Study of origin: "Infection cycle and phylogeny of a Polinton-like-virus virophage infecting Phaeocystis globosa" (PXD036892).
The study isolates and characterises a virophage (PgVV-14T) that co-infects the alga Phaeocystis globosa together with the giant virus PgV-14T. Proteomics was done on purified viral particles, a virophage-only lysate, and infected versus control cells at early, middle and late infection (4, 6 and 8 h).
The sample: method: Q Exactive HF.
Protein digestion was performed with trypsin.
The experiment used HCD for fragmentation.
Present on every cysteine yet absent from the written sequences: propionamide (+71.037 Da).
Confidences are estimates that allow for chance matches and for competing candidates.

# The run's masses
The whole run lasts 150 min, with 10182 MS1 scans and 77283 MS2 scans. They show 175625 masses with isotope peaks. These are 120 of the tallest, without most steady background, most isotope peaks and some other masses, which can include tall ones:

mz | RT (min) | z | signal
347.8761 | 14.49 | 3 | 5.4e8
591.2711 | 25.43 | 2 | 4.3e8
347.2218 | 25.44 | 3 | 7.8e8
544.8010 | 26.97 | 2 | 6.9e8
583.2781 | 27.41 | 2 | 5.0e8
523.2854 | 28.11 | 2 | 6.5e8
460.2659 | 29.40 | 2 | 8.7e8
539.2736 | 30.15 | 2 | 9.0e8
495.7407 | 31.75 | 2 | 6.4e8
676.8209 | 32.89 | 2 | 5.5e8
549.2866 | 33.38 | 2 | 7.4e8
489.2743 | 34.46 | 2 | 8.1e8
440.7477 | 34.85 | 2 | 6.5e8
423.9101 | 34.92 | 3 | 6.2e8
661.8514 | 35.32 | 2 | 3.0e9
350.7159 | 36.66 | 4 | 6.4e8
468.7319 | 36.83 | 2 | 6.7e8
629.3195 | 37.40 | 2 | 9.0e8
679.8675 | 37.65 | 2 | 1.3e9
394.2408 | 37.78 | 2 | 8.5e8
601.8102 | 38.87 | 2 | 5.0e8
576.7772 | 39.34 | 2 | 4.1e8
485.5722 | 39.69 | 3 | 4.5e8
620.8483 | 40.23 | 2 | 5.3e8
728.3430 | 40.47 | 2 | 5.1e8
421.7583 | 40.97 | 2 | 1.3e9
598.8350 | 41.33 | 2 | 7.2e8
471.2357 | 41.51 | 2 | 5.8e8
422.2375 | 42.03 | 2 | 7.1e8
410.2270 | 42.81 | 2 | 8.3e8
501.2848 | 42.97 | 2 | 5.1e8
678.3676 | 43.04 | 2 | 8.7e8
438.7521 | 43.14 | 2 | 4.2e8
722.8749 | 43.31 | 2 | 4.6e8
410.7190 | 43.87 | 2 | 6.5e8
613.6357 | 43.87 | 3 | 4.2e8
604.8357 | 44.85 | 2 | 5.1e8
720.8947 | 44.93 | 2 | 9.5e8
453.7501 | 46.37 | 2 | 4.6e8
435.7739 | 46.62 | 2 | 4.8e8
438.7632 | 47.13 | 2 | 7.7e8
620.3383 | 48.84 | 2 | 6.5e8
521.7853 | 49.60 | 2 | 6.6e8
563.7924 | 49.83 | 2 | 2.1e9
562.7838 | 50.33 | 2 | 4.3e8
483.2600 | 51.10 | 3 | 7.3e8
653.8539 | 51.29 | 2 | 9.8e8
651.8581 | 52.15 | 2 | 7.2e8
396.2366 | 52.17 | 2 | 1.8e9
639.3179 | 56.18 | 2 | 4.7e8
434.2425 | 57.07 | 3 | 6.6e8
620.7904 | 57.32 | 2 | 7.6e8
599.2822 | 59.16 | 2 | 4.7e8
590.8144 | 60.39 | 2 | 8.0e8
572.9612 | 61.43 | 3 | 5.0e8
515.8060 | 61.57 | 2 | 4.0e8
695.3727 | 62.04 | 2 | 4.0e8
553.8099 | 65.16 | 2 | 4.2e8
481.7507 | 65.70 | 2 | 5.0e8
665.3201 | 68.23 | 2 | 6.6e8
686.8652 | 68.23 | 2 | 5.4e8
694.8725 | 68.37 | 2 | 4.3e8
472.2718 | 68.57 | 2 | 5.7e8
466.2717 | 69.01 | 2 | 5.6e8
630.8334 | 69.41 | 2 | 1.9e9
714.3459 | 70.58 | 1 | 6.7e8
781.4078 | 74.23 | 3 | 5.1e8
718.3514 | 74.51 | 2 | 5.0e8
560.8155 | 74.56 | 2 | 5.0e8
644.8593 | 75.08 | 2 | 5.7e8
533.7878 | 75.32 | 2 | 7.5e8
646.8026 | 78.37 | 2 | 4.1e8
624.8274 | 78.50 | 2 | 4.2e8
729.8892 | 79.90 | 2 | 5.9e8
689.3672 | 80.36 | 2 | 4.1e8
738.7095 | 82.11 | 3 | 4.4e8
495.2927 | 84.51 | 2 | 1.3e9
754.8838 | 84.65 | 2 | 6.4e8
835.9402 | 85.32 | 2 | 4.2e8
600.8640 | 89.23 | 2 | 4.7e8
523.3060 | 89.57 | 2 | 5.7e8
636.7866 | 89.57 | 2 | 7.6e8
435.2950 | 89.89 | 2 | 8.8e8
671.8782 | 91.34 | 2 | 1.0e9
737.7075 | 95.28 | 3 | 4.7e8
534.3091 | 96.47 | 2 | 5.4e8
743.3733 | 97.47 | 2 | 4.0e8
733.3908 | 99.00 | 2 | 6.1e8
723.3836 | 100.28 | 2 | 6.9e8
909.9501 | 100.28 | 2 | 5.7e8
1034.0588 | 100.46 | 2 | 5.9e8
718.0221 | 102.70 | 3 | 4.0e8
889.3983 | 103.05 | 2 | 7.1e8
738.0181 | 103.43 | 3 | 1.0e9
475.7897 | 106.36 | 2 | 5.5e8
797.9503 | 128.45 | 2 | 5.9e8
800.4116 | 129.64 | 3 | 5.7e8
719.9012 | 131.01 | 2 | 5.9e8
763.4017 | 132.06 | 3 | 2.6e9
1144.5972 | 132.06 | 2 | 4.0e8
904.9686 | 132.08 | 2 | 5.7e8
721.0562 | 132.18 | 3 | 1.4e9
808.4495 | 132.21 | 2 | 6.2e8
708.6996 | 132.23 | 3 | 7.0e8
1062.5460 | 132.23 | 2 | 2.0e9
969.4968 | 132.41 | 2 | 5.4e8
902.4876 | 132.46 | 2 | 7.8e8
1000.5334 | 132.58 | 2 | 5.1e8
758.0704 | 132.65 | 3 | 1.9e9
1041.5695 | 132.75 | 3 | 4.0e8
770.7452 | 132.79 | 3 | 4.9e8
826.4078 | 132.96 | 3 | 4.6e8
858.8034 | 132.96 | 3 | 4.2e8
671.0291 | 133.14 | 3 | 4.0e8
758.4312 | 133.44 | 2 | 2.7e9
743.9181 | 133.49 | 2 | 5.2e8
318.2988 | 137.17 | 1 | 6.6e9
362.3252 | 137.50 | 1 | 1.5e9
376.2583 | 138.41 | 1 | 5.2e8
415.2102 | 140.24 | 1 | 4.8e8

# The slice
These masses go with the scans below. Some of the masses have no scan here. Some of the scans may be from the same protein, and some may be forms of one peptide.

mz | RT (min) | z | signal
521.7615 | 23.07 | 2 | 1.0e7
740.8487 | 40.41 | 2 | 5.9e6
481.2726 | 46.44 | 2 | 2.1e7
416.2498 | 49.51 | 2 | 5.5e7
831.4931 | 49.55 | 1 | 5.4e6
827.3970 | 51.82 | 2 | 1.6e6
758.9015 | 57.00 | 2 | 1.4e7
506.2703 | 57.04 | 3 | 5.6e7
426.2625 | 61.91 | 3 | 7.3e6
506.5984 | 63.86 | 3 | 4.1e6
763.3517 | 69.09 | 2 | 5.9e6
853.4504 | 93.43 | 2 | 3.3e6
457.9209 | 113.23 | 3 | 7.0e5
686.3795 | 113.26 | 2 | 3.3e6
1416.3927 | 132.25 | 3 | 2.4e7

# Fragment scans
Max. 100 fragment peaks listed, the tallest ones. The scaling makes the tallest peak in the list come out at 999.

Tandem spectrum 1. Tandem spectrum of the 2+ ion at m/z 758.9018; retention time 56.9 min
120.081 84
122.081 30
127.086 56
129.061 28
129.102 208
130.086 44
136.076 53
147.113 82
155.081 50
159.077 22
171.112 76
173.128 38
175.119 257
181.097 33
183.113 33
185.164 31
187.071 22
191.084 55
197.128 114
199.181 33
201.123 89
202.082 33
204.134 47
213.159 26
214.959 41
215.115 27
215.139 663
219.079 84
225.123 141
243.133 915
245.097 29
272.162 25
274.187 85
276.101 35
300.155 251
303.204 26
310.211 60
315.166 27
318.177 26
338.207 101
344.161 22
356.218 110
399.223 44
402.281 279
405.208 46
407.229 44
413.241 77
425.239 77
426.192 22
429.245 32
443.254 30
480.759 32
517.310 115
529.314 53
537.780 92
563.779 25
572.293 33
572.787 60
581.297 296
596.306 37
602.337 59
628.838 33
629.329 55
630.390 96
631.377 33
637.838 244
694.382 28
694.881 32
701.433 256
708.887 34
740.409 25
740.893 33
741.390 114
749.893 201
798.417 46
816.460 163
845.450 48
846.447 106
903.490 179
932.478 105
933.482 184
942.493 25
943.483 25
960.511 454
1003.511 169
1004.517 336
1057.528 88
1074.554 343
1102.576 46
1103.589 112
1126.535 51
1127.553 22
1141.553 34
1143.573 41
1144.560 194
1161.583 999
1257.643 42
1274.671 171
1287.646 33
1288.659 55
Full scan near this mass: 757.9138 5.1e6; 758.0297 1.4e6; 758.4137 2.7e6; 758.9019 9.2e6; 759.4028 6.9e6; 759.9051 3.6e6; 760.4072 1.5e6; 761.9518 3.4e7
Peak labels:
ion	m/z
y11	1161.583
b2	243.133
a2	215.139
y9	960.511
y10	1074.554
y11²⁺	581.297
y3	402.281
y1	175.119
y6	701.433
internal DAL	300.155
y12²⁺	637.838
prec-H2O²⁺	749.893
y11-NH3	1144.560
y8	903.490
y12	1274.671
y7	816.460
b2-H2O	225.123
y4	517.310
b3	356.218
b3-H2O	338.207
y5	630.390
y10²⁺	537.780
internal IS	201.123
y10-NH3	1057.528
y2	274.187
b4-H2O	425.239
y11-NH3²⁺	572.787
y12-NH3²⁺	629.329
y12-NH3	1257.643
y11-H2O	1143.573
internal IS-CO	173.128
b6-H2O	596.306
internal IS-H2O	183.113
y11-H2O²⁺	572.293
y12-H2O²⁺	628.838
internal SN	202.082
y9²⁺	480.759
y13²⁺+i	694.881
b4	443.254
y13²⁺	694.382
internal ISN	315.166
y9-NH3	943.483
y9-H2O	942.493
internal DA	187.071
internal DA-CO	159.077
Proposed peptide: ELISNGSDALDKVR [99%]
Source protein: Histidine kinase/HSP90-like ATPase domain-containing protein (PANT1444_LOCUS7623, A0A7S0EG96, Phaeocystis antarctica)

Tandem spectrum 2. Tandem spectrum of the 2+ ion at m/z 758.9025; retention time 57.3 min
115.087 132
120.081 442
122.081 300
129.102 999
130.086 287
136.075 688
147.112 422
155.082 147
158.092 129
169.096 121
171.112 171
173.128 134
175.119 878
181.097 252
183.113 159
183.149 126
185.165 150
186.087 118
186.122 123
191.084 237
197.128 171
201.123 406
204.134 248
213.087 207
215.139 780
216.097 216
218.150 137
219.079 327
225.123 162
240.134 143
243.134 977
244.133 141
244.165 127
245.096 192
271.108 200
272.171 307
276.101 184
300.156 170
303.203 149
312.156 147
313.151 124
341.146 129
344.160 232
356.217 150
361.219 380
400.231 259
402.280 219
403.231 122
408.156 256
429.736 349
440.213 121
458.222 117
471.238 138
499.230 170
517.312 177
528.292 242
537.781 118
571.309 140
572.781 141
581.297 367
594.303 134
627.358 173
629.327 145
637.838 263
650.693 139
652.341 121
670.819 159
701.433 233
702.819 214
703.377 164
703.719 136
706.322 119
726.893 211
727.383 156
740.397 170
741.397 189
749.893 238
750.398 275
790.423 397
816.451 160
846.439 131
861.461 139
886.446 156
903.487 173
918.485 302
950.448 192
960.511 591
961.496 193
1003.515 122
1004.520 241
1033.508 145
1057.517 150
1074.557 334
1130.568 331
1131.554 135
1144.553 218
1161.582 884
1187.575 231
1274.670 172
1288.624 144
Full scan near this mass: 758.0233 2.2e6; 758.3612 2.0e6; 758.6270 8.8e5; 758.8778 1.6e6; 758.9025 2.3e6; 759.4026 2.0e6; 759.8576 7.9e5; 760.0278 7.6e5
The same precursor as scan 1 and at about the same time. Recurring here: scan 1's y8, y9, y10, y10²⁺, y11, y11²⁺, y12 and y12²⁺.
Peak labels:
ion	m/z
b2	243.134
y11	1161.582
y1	175.119
a2	215.139
y9	960.511
y11²⁺	581.297
y10	1074.557
prec-H2O²⁺+i	750.398
y12²⁺	637.838
prec-H2O²⁺	749.893
y6	701.433
y3	402.280
y11-NH3	1144.553
y4	517.312
y8	903.487
y12	1274.670
internal DAL	300.156
b2-H2O	225.123
y7	816.451
b3	356.217
y10-NH3	1057.517
y12-NH3²⁺	629.327
y11-NH3²⁺	572.781
y1-NH3	158.092
y10²⁺	537.781
Proposed peptide: ELISNGSDALDKVR [99%]
Source protein: Histidine kinase/HSP90-like ATPase domain-containing protein (PANT1444_LOCUS7623, A0A7S0EG96, Phaeocystis antarctica)

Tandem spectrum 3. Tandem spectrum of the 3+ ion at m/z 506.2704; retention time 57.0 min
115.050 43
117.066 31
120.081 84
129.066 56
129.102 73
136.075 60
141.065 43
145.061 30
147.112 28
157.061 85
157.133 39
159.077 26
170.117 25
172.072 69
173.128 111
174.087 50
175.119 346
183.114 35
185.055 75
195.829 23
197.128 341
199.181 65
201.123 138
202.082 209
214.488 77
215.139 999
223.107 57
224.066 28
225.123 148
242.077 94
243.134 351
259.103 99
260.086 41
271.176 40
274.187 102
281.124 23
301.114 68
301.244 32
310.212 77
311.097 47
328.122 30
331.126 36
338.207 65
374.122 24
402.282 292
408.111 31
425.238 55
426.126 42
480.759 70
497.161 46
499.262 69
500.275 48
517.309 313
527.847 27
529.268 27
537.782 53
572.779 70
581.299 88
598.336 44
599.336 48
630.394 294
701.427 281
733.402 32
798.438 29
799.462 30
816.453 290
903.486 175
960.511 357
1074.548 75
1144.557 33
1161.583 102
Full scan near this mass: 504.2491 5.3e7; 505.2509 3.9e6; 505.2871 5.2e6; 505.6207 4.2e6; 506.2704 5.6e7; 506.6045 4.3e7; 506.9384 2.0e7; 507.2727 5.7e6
Same neutral mass as scan 1, at another charge and at about the same time. The peaks in common include that scan's y7, y8, y9, y9²⁺, y10, y10²⁺, y11 and y11²⁺.
Peak labels:
ion	m/z
a2	215.139
y9	960.511
b2	243.134
y1	175.119
y4	517.309
y5	630.394
y3	402.282
y7	816.453
y6	701.427
internal SN	202.082
y8	903.486
b2-H2O	225.123
internal IS	201.123
internal IS-CO	173.128
y2	274.187
y11	1161.583
internal SNG	259.103
internal GSD-H2O	242.077
y11²⁺	581.299
y10	1074.548
y9²⁺	480.759
y11-NH3²⁺	572.779
internal NG	172.072
b3-H2O	338.207
b4-H2O	425.238
y10²⁺	537.782
internal SN-CO	174.087
internal GSD	260.086
internal GSDA	331.126
internal IS-H2O	183.114
y11-NH3	1144.557
internal GS-CO	117.066
internal GS	145.061
y10-NH3²⁺	529.268
Proposed peptide: ELISNGSDALDKVR [99%]
Source protein: Histidine kinase/HSP90-like ATPase domain-containing protein (PANT1444_LOCUS7623, A0A7S0EG96, Phaeocystis antarctica)

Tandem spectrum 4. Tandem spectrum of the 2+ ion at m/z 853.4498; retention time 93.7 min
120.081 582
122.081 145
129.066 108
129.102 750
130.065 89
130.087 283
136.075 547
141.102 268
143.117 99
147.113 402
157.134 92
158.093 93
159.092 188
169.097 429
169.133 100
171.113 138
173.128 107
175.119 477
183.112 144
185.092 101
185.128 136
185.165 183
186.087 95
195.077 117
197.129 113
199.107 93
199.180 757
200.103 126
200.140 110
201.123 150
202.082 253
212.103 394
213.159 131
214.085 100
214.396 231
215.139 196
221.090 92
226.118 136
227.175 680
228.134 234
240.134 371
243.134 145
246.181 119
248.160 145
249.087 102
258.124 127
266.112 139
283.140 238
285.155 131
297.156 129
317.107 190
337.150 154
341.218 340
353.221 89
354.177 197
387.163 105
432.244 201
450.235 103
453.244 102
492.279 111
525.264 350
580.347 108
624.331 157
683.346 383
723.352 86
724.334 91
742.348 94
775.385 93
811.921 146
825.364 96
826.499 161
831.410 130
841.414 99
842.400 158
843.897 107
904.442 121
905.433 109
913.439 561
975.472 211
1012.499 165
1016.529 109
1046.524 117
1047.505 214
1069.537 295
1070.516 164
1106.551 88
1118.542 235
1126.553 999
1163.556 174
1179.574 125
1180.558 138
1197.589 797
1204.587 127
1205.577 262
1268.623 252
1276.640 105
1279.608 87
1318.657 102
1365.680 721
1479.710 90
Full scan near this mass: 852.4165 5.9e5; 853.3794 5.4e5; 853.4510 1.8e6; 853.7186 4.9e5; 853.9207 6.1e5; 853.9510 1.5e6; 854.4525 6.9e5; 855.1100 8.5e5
Peak labels:
ion	m/z
y11	1197.589
a2	199.180
y1-H2O	129.102
y13	1365.680
b2	227.175
Y immonium	136.075
y1	147.113
y13²⁺	683.346
y4	525.264
b3	341.218
y1-NH3	130.087
internal SGG	202.082
y12	1268.623
internal NPA	283.140
internal GVA	228.134
W immonium	159.092
y5	624.331
y2	248.160
y11-NH3	1180.558
internal GGVA	285.155
y11-H2O	1179.574
b5-NH3	492.279
y14	1479.710
Proposed peptide: LLNPASGGVAW[+15.9949]VNYTK [65%]
Source protein: Tryptophan synthase beta chain-like PALP domain-containing protein (PANT1444_LOCUS11588, A0A7S0EPT2, Phaeocystis antarctica), if the peptide is right

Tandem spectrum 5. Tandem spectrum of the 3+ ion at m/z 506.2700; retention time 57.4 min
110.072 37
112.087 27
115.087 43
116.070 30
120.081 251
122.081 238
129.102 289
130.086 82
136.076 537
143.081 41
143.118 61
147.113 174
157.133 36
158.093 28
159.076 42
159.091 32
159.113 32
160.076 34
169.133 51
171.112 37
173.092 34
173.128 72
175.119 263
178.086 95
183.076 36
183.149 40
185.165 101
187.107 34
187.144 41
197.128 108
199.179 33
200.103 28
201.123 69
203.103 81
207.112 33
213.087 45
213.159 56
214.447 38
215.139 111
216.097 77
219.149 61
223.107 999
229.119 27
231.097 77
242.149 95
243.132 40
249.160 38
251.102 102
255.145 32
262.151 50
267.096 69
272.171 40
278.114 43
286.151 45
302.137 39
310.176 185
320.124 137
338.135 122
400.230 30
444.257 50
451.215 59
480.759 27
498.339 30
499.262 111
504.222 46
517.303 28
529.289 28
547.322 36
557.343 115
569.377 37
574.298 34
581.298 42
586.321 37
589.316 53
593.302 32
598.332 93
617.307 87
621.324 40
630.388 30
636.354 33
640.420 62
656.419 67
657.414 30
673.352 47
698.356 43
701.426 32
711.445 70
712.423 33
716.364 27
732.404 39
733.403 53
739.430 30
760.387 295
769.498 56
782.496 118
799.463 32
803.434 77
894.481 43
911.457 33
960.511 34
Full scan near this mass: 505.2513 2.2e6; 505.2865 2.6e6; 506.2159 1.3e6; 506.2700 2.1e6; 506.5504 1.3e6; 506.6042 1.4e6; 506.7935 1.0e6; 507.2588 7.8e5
Same neutral mass as scan 1, at another charge. Recurring here: that scan's b2, y1, y4, y5, y6, y9, y9²⁺ and y11²⁺.
Peak labels:
ion	m/z
y1	175.119
a2	215.139
y11²⁺	581.298
b2	243.132
y9	960.511
y6	701.426
y5	630.388
y1-NH3	158.093
y4	517.303
y9²⁺	480.759
R-NH3 immonium	112.087
Proposed peptide: ELISNGSDALDKVR [90%]
Source protein: Histidine kinase/HSP90-like ATPase domain-containing protein (PANT1444_LOCUS7623, A0A7S0EG96, Phaeocystis antarctica)

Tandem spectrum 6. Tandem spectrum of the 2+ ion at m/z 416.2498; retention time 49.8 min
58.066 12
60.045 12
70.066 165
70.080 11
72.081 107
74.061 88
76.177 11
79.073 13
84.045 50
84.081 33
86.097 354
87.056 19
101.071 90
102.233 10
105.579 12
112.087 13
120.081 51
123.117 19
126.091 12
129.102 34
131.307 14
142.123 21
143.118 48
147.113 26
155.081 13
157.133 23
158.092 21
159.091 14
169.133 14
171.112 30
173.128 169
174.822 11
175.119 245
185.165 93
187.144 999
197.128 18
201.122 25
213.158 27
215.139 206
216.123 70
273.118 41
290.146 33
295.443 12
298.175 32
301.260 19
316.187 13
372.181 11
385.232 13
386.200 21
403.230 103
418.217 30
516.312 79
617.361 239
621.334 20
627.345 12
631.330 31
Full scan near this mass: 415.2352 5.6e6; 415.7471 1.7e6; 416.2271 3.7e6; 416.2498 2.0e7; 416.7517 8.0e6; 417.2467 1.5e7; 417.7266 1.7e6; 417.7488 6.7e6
Peak labels:
ion	m/z
a2	187.144
L/I immonium	86.097
y1	175.119
y5	617.361
b2	215.139
y3	403.230
a1	74.061
y4	516.312
y2-NH3	273.118
y2	290.146
b3-H2O	298.175
y3-NH3	386.200
y1-NH3	158.092
b2-H2O	197.128
R-NH3 immonium	112.087
b3	316.187
Proposed peptide: TLTLIDR [99%]
Source protein: Histidine kinase/HSP90-like ATPase domain-containing protein (PANT1444_LOCUS7623, A0A7S0EG96, Phaeocystis antarctica)

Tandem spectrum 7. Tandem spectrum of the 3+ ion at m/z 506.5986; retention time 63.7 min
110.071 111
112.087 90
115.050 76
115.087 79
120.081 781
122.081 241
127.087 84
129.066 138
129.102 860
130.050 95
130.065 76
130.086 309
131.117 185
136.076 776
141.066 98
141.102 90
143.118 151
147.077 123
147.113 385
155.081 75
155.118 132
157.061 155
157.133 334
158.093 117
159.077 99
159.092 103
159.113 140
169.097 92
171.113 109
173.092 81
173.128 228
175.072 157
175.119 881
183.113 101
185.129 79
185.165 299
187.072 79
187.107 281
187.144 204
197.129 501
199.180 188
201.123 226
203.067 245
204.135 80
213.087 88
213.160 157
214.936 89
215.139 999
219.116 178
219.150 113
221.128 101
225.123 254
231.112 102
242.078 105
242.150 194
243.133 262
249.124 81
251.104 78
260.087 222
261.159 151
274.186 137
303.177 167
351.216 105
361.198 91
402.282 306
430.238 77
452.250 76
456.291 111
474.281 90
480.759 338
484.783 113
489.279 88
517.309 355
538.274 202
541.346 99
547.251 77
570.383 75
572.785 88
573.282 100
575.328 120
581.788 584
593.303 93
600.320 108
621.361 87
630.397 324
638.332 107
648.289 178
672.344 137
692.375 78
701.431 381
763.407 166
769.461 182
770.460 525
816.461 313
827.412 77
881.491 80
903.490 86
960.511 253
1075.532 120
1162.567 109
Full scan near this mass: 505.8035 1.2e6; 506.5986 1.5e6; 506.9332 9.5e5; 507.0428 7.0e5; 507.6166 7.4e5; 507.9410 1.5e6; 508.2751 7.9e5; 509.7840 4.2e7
Compared with scan 2, this peptide measures about 0.98 Da heavier. Recurring here: scan 2's b2, y1, y3, y4, y6, y7, y8 and y9. Shifted by that mass, divided by the ion's charge: scan 2's y10 to 1075.532, y10²⁺ to 538.274, y11 to 1162.567, y11²⁺ to 581.788, y12²⁺ to 638.332.
Peak labels:
ion	m/z
a2	215.139
y1	175.119
y11²⁺	581.788
y6	701.431
y4	517.309
y9²⁺	480.759
y5	630.397
y7	816.461
y3	402.282
b2	243.133
b2-H2O	225.123
y9	960.511
internal SN[+0.9840]G	260.087
y10²⁺	538.274
y2	274.186
b13²⁺	672.344
y10	1075.532
y1-NH3	158.093
y11	1162.567
y12²⁺	638.332
internal SN[+0.9840]G-H2O	242.078
y6²⁺	351.216
y11-NH3²⁺	573.282
R-NH3 immonium	112.087
y11-H2O²⁺	572.785
y8	903.490
y8²⁺	452.250
Proposed peptide: ELISN[+0.9840]GSDALDKVR [99%]
Source protein: Histidine kinase/HSP90-like ATPase domain-containing protein (PANT1444_LOCUS7623, A0A7S0EG96, Phaeocystis antarctica)

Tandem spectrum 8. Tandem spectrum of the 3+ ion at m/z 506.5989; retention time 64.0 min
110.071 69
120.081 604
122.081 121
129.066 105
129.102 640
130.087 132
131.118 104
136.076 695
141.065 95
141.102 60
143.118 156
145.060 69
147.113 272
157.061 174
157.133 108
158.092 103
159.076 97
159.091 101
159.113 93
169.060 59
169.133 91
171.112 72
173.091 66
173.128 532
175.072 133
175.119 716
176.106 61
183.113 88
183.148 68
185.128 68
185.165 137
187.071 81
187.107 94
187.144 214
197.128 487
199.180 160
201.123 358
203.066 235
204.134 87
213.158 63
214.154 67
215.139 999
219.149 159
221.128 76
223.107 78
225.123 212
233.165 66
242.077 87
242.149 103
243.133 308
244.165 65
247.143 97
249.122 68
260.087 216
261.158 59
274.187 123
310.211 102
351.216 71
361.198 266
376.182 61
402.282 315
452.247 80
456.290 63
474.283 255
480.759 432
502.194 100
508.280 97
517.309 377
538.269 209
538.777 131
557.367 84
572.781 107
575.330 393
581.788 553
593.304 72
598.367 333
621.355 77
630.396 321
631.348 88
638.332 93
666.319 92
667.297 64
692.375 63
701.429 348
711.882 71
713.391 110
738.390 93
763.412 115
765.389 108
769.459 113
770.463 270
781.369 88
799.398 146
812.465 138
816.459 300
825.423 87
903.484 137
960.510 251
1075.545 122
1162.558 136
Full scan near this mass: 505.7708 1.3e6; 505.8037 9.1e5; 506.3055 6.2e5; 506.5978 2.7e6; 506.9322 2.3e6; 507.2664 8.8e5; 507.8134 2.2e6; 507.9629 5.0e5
The same precursor as scan 7 and at about the same time. Recurring here: that scan's y8²⁺, y9, y9²⁺, y10, y10²⁺, y11, y11²⁺ and y12²⁺.
Peak labels:
ion	m/z
a2	215.139
y1	175.119
y11²⁺	581.788
y9²⁺	480.759
y4	517.309
y6	701.429
y5	630.396
y3	402.282
b2	243.133
y7	816.459
y9	960.510
internal SN[+0.9840]G	260.087
b2-H2O	225.123
y10²⁺	538.269
y8	903.484
y11	1162.558
y2	274.187
y10	1075.545
y11-H2O²⁺	572.781
y1-NH3	158.092
y12²⁺	638.332
internal SN[+0.9840]G-H2O	242.077
y8²⁺	452.247
y6²⁺	351.216
Proposed peptide: ELISN[+0.9840]GSDALDKVR [99%]
Source protein: Histidine kinase/HSP90-like ATPase domain-containing protein (PANT1444_LOCUS7623, A0A7S0EG96, Phaeocystis antarctica)

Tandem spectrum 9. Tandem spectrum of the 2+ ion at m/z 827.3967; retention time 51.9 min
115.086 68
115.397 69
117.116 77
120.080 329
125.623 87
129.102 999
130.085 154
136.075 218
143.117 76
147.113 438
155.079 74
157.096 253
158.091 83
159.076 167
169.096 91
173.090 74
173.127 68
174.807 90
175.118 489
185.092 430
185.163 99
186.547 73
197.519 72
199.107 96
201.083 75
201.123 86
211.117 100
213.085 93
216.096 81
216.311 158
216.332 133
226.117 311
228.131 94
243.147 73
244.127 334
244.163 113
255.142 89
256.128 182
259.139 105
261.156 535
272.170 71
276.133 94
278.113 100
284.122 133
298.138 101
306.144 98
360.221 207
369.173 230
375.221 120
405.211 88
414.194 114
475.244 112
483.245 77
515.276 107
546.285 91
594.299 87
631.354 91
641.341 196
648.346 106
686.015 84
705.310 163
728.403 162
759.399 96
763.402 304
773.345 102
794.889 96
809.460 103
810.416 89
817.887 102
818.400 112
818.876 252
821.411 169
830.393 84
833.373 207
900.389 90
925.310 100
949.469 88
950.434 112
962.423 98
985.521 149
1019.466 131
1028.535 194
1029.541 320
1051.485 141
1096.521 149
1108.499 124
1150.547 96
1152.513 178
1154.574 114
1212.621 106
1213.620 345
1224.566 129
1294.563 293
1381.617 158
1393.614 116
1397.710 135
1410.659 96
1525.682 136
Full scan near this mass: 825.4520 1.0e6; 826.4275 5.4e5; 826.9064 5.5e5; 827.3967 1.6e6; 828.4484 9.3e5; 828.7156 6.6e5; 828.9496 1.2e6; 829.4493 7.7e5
Peak labels:
ion	m/z
y1-H2O	129.102
y2	261.156
y1	147.113
b2	244.127
F immonium	120.080
b2-H2O	226.117
b11	1294.563
prec-NH3²⁺	818.876
b7	833.373
y3	360.221
y7	821.411
b6	705.310
y1-NH3	130.085
y9	1096.521
y13	1525.682
b3-NH3	284.122
b9	1108.499
b12	1393.614
internal QADV	414.194
y4	475.244
b8-H2O	962.423
y12	1410.659
y5	546.285
y8	949.469
Proposed peptide: KDGEQFQFQADVNK [99%]
Source protein: Histidine kinase/HSP90-like ATPase domain-containing protein (PANT1444_LOCUS7623, A0A7S0EG96, Phaeocystis antarctica)

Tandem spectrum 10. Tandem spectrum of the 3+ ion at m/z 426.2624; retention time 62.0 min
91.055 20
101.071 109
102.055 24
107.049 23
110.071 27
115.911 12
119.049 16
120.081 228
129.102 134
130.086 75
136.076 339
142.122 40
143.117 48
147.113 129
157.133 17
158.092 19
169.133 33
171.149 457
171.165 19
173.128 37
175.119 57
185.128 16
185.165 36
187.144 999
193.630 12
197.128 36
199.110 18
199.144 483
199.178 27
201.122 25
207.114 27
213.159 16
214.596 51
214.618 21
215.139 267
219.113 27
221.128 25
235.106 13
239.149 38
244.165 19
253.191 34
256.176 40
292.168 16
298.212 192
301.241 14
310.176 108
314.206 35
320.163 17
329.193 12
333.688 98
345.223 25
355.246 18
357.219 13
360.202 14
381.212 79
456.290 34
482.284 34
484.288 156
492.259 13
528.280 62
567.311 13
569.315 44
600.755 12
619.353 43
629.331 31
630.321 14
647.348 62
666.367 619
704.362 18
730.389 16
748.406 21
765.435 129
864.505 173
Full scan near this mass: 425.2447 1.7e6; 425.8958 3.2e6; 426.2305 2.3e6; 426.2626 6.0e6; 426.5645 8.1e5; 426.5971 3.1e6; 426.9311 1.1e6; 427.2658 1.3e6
Peak labels:
ion	m/z
a2	187.144
y6	666.367
internal VV	199.144
internal VV-CO	171.149
b2	215.139
internal VVV	298.212
y8	864.505
y7	765.435
y6²⁺	333.688
y1	175.119
y5	569.315
internal IV-CO	185.165
b2-H2O	197.128
b3	314.206
y4	482.284
H immonium	110.071
y3	345.223
y7-NH3	748.406
y1-NH3	158.092
internal IV	213.159
internal PSHGI	492.259
Proposed peptide: TIVVVVPSHGIR [99%]
Source protein: Tryptophan synthase beta chain-like PALP domain-containing protein (PANT1444_LOCUS11588, A0A7S0EPT2, Phaeocystis antarctica)

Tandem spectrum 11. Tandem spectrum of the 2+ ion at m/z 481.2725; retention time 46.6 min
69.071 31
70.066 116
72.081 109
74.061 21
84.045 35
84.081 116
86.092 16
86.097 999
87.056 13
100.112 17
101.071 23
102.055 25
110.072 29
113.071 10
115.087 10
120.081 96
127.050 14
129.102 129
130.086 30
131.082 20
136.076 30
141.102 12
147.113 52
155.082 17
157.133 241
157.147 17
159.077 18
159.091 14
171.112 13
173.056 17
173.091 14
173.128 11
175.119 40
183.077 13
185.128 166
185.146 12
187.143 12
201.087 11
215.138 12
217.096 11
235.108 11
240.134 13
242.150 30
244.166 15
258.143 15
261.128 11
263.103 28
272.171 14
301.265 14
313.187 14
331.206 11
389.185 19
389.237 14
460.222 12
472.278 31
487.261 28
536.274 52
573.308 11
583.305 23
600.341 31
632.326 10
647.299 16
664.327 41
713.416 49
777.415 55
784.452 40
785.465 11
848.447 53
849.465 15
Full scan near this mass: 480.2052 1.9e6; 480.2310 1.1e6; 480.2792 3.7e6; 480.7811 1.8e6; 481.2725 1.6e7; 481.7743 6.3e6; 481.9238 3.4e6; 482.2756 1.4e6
Peak labels:
ion	m/z
L/I immonium	86.097
a2	157.133
b2	185.128
y1-H2O	129.102
K-NH3 immonium	84.081
y6	777.415
y7	848.447
y1	147.113
y4	536.274
y6-CH4SO	713.416
y5	664.327
y7-CH4SO	784.452
E-H2O immonium	84.045
y4-CH4SO	472.278
internal LQ	242.150
y1-NH3	130.086
E immonium	102.055
Q immonium	101.071
internal LQM[+15.9949]	389.185
y5-NH3	647.299
y2-H2O	258.143
internal ALQ	313.187
y3	389.237
internal ALQM[+15.9949]	460.222
b5	573.308
internal M[+15.9949]I	261.128
Proposed peptide: IALQM[+15.9949]IEK [99%]
Source protein: Tryptophan synthase beta chain-like PALP domain-containing protein (PANT1444_LOCUS11588, A0A7S0EPT2, Phaeocystis antarctica)

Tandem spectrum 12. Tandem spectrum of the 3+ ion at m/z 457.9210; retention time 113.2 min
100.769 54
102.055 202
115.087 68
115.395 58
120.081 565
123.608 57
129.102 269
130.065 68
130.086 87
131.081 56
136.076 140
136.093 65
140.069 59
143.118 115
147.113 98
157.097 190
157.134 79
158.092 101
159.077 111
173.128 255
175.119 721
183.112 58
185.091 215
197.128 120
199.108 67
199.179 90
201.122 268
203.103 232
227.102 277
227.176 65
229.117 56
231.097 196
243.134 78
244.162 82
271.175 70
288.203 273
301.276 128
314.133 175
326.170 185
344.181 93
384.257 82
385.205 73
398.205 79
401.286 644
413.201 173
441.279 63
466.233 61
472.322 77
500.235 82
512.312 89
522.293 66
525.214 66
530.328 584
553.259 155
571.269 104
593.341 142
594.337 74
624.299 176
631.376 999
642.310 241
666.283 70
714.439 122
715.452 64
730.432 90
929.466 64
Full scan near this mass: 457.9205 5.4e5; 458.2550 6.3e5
Peak labels:
ion	m/z
y5	631.376
y1	175.119
y3	401.286
y4	530.328
internal PE	227.102
y2	288.203
internal VT	201.122
internal VT-CO	173.128
b7	642.310
internal TE-CO	203.103
b2	185.091
E immonium	102.055
internal TE	231.097
a2	157.097
internal PEV	326.170
b7-H2O	624.299
b3	314.133
b4	413.201
b6-H2O	553.259
internal SA	159.077
b6	571.269
y1-NH3	158.092
internal TEL	344.181
internal LL-CO	199.179
y6	730.432
y4-H2O	512.312
y3-NH3	384.257
b5	500.235
internal EL	243.134
y11²⁺	594.337
a4	385.205
y2-NH3	271.175
internal PE-CO	199.108
internal LL	227.176
y2-NH3²⁺	136.093
internal VT-H2O	183.112
internal SA-CO	131.081
internal EV	229.117
Proposed peptide: SPEVSAAVTELLR [99%]
Source protein: WHEP-TRS domain-containing protein (PANT1444_LOCUS19032, A0A7S0I0Q4, Phaeocystis antarctica)

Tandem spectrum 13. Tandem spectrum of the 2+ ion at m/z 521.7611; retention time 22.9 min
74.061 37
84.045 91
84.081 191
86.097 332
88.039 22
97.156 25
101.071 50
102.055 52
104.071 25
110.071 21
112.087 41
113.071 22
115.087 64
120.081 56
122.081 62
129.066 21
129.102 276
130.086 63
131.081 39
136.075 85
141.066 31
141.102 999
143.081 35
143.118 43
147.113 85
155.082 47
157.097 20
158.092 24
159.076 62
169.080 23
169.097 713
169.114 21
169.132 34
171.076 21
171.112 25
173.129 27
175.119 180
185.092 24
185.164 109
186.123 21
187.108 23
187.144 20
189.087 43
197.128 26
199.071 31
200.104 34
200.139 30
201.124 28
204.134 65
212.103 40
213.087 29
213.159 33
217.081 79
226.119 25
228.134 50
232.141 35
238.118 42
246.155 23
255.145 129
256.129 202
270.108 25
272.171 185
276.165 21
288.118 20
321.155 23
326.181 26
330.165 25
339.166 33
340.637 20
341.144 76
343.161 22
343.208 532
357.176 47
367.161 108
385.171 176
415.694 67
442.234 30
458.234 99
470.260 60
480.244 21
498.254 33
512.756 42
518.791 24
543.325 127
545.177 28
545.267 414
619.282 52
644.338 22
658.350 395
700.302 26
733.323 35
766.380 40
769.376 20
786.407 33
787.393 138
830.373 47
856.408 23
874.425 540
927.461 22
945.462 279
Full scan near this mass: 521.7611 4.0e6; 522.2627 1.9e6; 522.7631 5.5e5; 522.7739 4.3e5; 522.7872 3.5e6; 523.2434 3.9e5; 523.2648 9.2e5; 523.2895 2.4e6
Peak labels:
ion	m/z
a2	141.102
b2	169.097
y8	874.425
y3	343.208
y5	545.267
y6	658.350
L/I immonium	86.097
y9	945.462
b3	256.129
y2	272.171
y1	175.119
b4	385.171
y7	787.393
y2-NH3	255.145
b4-H2O	367.161
y4	458.234
E-H2O immonium	84.045
internal SE	217.081
internal AS	159.076
a5	470.260
E immonium	102.055
a3	228.134
a4	357.176
internal SE-CO	189.087
prec-H2O²⁺	512.756
b3-H2O	238.118
R-NH3 immonium	112.087
internal AS-CO	131.081
b5	498.254
internal SE-H2O	199.071
internal AS-H2O	141.066
internal LS	201.124
internal LS-CO	173.129
y3-NH3	326.181
internal SEL	330.165
internal ASE-H2O	270.108
y1-NH3	158.092
y8-H2O	856.408
D immonium	88.039
b5-H2O	480.244
internal ASE	288.118
y7-H2O	769.376
Proposed peptide: PASELSDAPR [99%]
Source protein: Tryptophan synthase beta chain-like PALP domain-containing protein (PANT1444_LOCUS11588, A0A7S0EPT2, Phaeocystis antarctica)

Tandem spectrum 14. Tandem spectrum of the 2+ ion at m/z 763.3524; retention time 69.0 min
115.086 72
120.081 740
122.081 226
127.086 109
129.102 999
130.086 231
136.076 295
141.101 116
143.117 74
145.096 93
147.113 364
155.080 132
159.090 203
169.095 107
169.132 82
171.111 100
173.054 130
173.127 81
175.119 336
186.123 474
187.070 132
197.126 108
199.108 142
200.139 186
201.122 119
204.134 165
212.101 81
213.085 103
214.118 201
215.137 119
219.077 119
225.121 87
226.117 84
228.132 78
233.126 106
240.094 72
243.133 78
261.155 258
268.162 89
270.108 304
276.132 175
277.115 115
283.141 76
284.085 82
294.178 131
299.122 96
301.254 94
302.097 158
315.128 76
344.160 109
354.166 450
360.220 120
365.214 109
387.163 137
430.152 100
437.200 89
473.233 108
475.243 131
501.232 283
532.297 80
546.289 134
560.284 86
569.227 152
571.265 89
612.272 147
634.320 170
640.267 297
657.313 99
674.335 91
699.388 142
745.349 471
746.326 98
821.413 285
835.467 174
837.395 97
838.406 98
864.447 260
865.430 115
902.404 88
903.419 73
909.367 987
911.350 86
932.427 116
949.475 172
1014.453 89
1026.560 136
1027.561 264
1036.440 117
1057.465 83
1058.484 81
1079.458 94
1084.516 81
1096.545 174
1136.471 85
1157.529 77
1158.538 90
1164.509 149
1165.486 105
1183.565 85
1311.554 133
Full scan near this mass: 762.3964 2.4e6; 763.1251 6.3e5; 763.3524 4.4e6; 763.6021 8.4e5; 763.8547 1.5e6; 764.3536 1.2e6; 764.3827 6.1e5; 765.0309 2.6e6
Against scan 9, this peptide measures about 128.09 Da lighter. The peaks in common include that scan's y1, y2, y3, y4, y5, y7, y8 and y9.
Peak labels:
ion	m/z
y1-H2O	129.102
F immonium	120.081
y1	147.113
y7	821.413
y2	261.155
y1-NH3	130.086
y9	1096.545
y8	949.475
b3	302.097
y5	546.289
y4	475.243
b2	173.054
y3	360.220
b4	430.152
y6-NH3	657.313
y6	674.335
b3-H2O	284.085
Proposed peptide: DGEQFQFQADVNK [99%]
Source protein: Histidine kinase/HSP90-like ATPase domain-containing protein (PANT1444_LOCUS7623, A0A7S0EG96, Phaeocystis antarctica)

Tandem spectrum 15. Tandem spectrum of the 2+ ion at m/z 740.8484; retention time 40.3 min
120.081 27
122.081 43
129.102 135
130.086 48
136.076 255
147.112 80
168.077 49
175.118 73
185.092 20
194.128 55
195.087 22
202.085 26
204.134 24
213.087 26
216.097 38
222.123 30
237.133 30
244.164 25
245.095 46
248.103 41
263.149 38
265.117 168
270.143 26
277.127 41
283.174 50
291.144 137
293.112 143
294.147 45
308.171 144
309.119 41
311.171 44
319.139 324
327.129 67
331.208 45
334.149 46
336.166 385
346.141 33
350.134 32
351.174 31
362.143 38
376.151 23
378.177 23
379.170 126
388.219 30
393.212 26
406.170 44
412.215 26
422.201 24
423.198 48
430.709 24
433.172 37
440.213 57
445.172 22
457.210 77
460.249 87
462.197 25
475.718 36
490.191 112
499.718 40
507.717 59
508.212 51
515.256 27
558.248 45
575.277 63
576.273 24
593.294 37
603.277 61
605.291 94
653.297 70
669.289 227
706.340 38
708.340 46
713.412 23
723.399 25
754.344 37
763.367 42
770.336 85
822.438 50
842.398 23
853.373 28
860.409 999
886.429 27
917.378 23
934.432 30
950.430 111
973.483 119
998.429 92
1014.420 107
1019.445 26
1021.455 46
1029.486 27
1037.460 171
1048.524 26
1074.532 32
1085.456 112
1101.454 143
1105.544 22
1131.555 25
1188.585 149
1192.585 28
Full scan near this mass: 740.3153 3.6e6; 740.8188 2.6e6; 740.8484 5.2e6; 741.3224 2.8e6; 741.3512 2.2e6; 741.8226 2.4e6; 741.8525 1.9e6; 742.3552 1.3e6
Peak labels:
ion	m/z
y8	860.409
Y immonium	136.076
a2	265.117
y12	1188.585
b2	293.112
y9	973.483
b5-H2O	490.191
y4	460.249
y1	175.118
y5	575.277
b6-H2O	603.277
b10	1021.455
y3	331.208
y5-NH3	558.248
internal GGT	216.097
y10	1074.532
b3	350.134
y11	1131.555
y8²⁺	430.709
y8-NH3²⁺	422.201
y8-H2O	842.398
Proposed peptide: YEGGTIPSTDEGVR [99%]
Source protein: MORN repeat-containing protein 5 (PANT1444_LOCUS15595, A0A7S0F4L2, Phaeocystis antarctica)

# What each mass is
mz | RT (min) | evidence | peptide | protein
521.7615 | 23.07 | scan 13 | PASELSDAPR | Tryptophan synthase beta chain-like PALP domain-containing protein (A0A7S0EPT2)
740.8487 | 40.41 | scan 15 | YEGGTIPSTDEGVR | MORN repeat-containing protein 5 (A0A7S0F4L2)
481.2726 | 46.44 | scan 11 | IALQM[+15.9949]IEK | Tryptophan synthase beta chain-like PALP domain-containing protein (A0A7S0EPT2)
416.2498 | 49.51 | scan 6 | TLTLIDR | Histidine kinase/HSP90-like ATPase domain-containing protein (A0A7S0EG96)
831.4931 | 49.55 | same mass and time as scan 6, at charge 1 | TLTLIDR | Histidine kinase/HSP90-like ATPase domain-containing protein (A0A7S0EG96)
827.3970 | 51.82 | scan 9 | KDGEQFQFQADVNK | Histidine kinase/HSP90-like ATPase domain-containing protein (A0A7S0EG96)
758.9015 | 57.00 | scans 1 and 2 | ELISNGSDALDKVR | Histidine kinase/HSP90-like ATPase domain-containing protein (A0A7S0EG96)
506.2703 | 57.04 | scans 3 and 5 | ELISNGSDALDKVR | Histidine kinase/HSP90-like ATPase domain-containing protein (A0A7S0EG96)
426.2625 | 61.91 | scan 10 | TIVVVVPSHGIR | Tryptophan synthase beta chain-like PALP domain-containing protein (A0A7S0EPT2)
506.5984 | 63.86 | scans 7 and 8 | ELISN[+0.9840]GSDALDKVR | Histidine kinase/HSP90-like ATPase domain-containing protein (A0A7S0EG96)
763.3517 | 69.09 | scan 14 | DGEQFQFQADVNK | Histidine kinase/HSP90-like ATPase domain-containing protein (A0A7S0EG96)
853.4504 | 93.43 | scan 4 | LLNPASGGVAW[+15.9949]VNYTK (uncertain) | Tryptophan synthase beta chain-like PALP domain-containing protein (A0A7S0EPT2), if the peptide is right
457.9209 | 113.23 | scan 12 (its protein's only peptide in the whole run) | SPEVSAAVTELLR | WHEP-TRS domain-containing protein (A0A7S0I0Q4) (rests on one peptide)
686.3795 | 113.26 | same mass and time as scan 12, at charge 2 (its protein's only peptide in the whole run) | SPEVSAAVTELLR | WHEP-TRS domain-containing protein (A0A7S0I0Q4) (rests on one peptide)
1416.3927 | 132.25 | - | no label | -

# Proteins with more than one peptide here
- Scans 1, 2, 3, 5, 6, 7, 8, 9 and 14: 4 peptides of Histidine kinase/HSP90-like ATPase domain-containing protein (PANT1444_LOCUS7623, A0A7S0EG96, Phaeocystis antarctica). These scans cover residues 65-78, 97-110 and 140-146 of its 187 residues.
- Scans 10, 11 and 13: 3 peptides of Tryptophan synthase beta chain-like PALP domain-containing protein (PANT1444_LOCUS11588, A0A7S0EPT2, Phaeocystis antarctica). These scans cover residues 102-109, 294-303 and 356-367 of its 406 residues. Scan 4 may belong here too.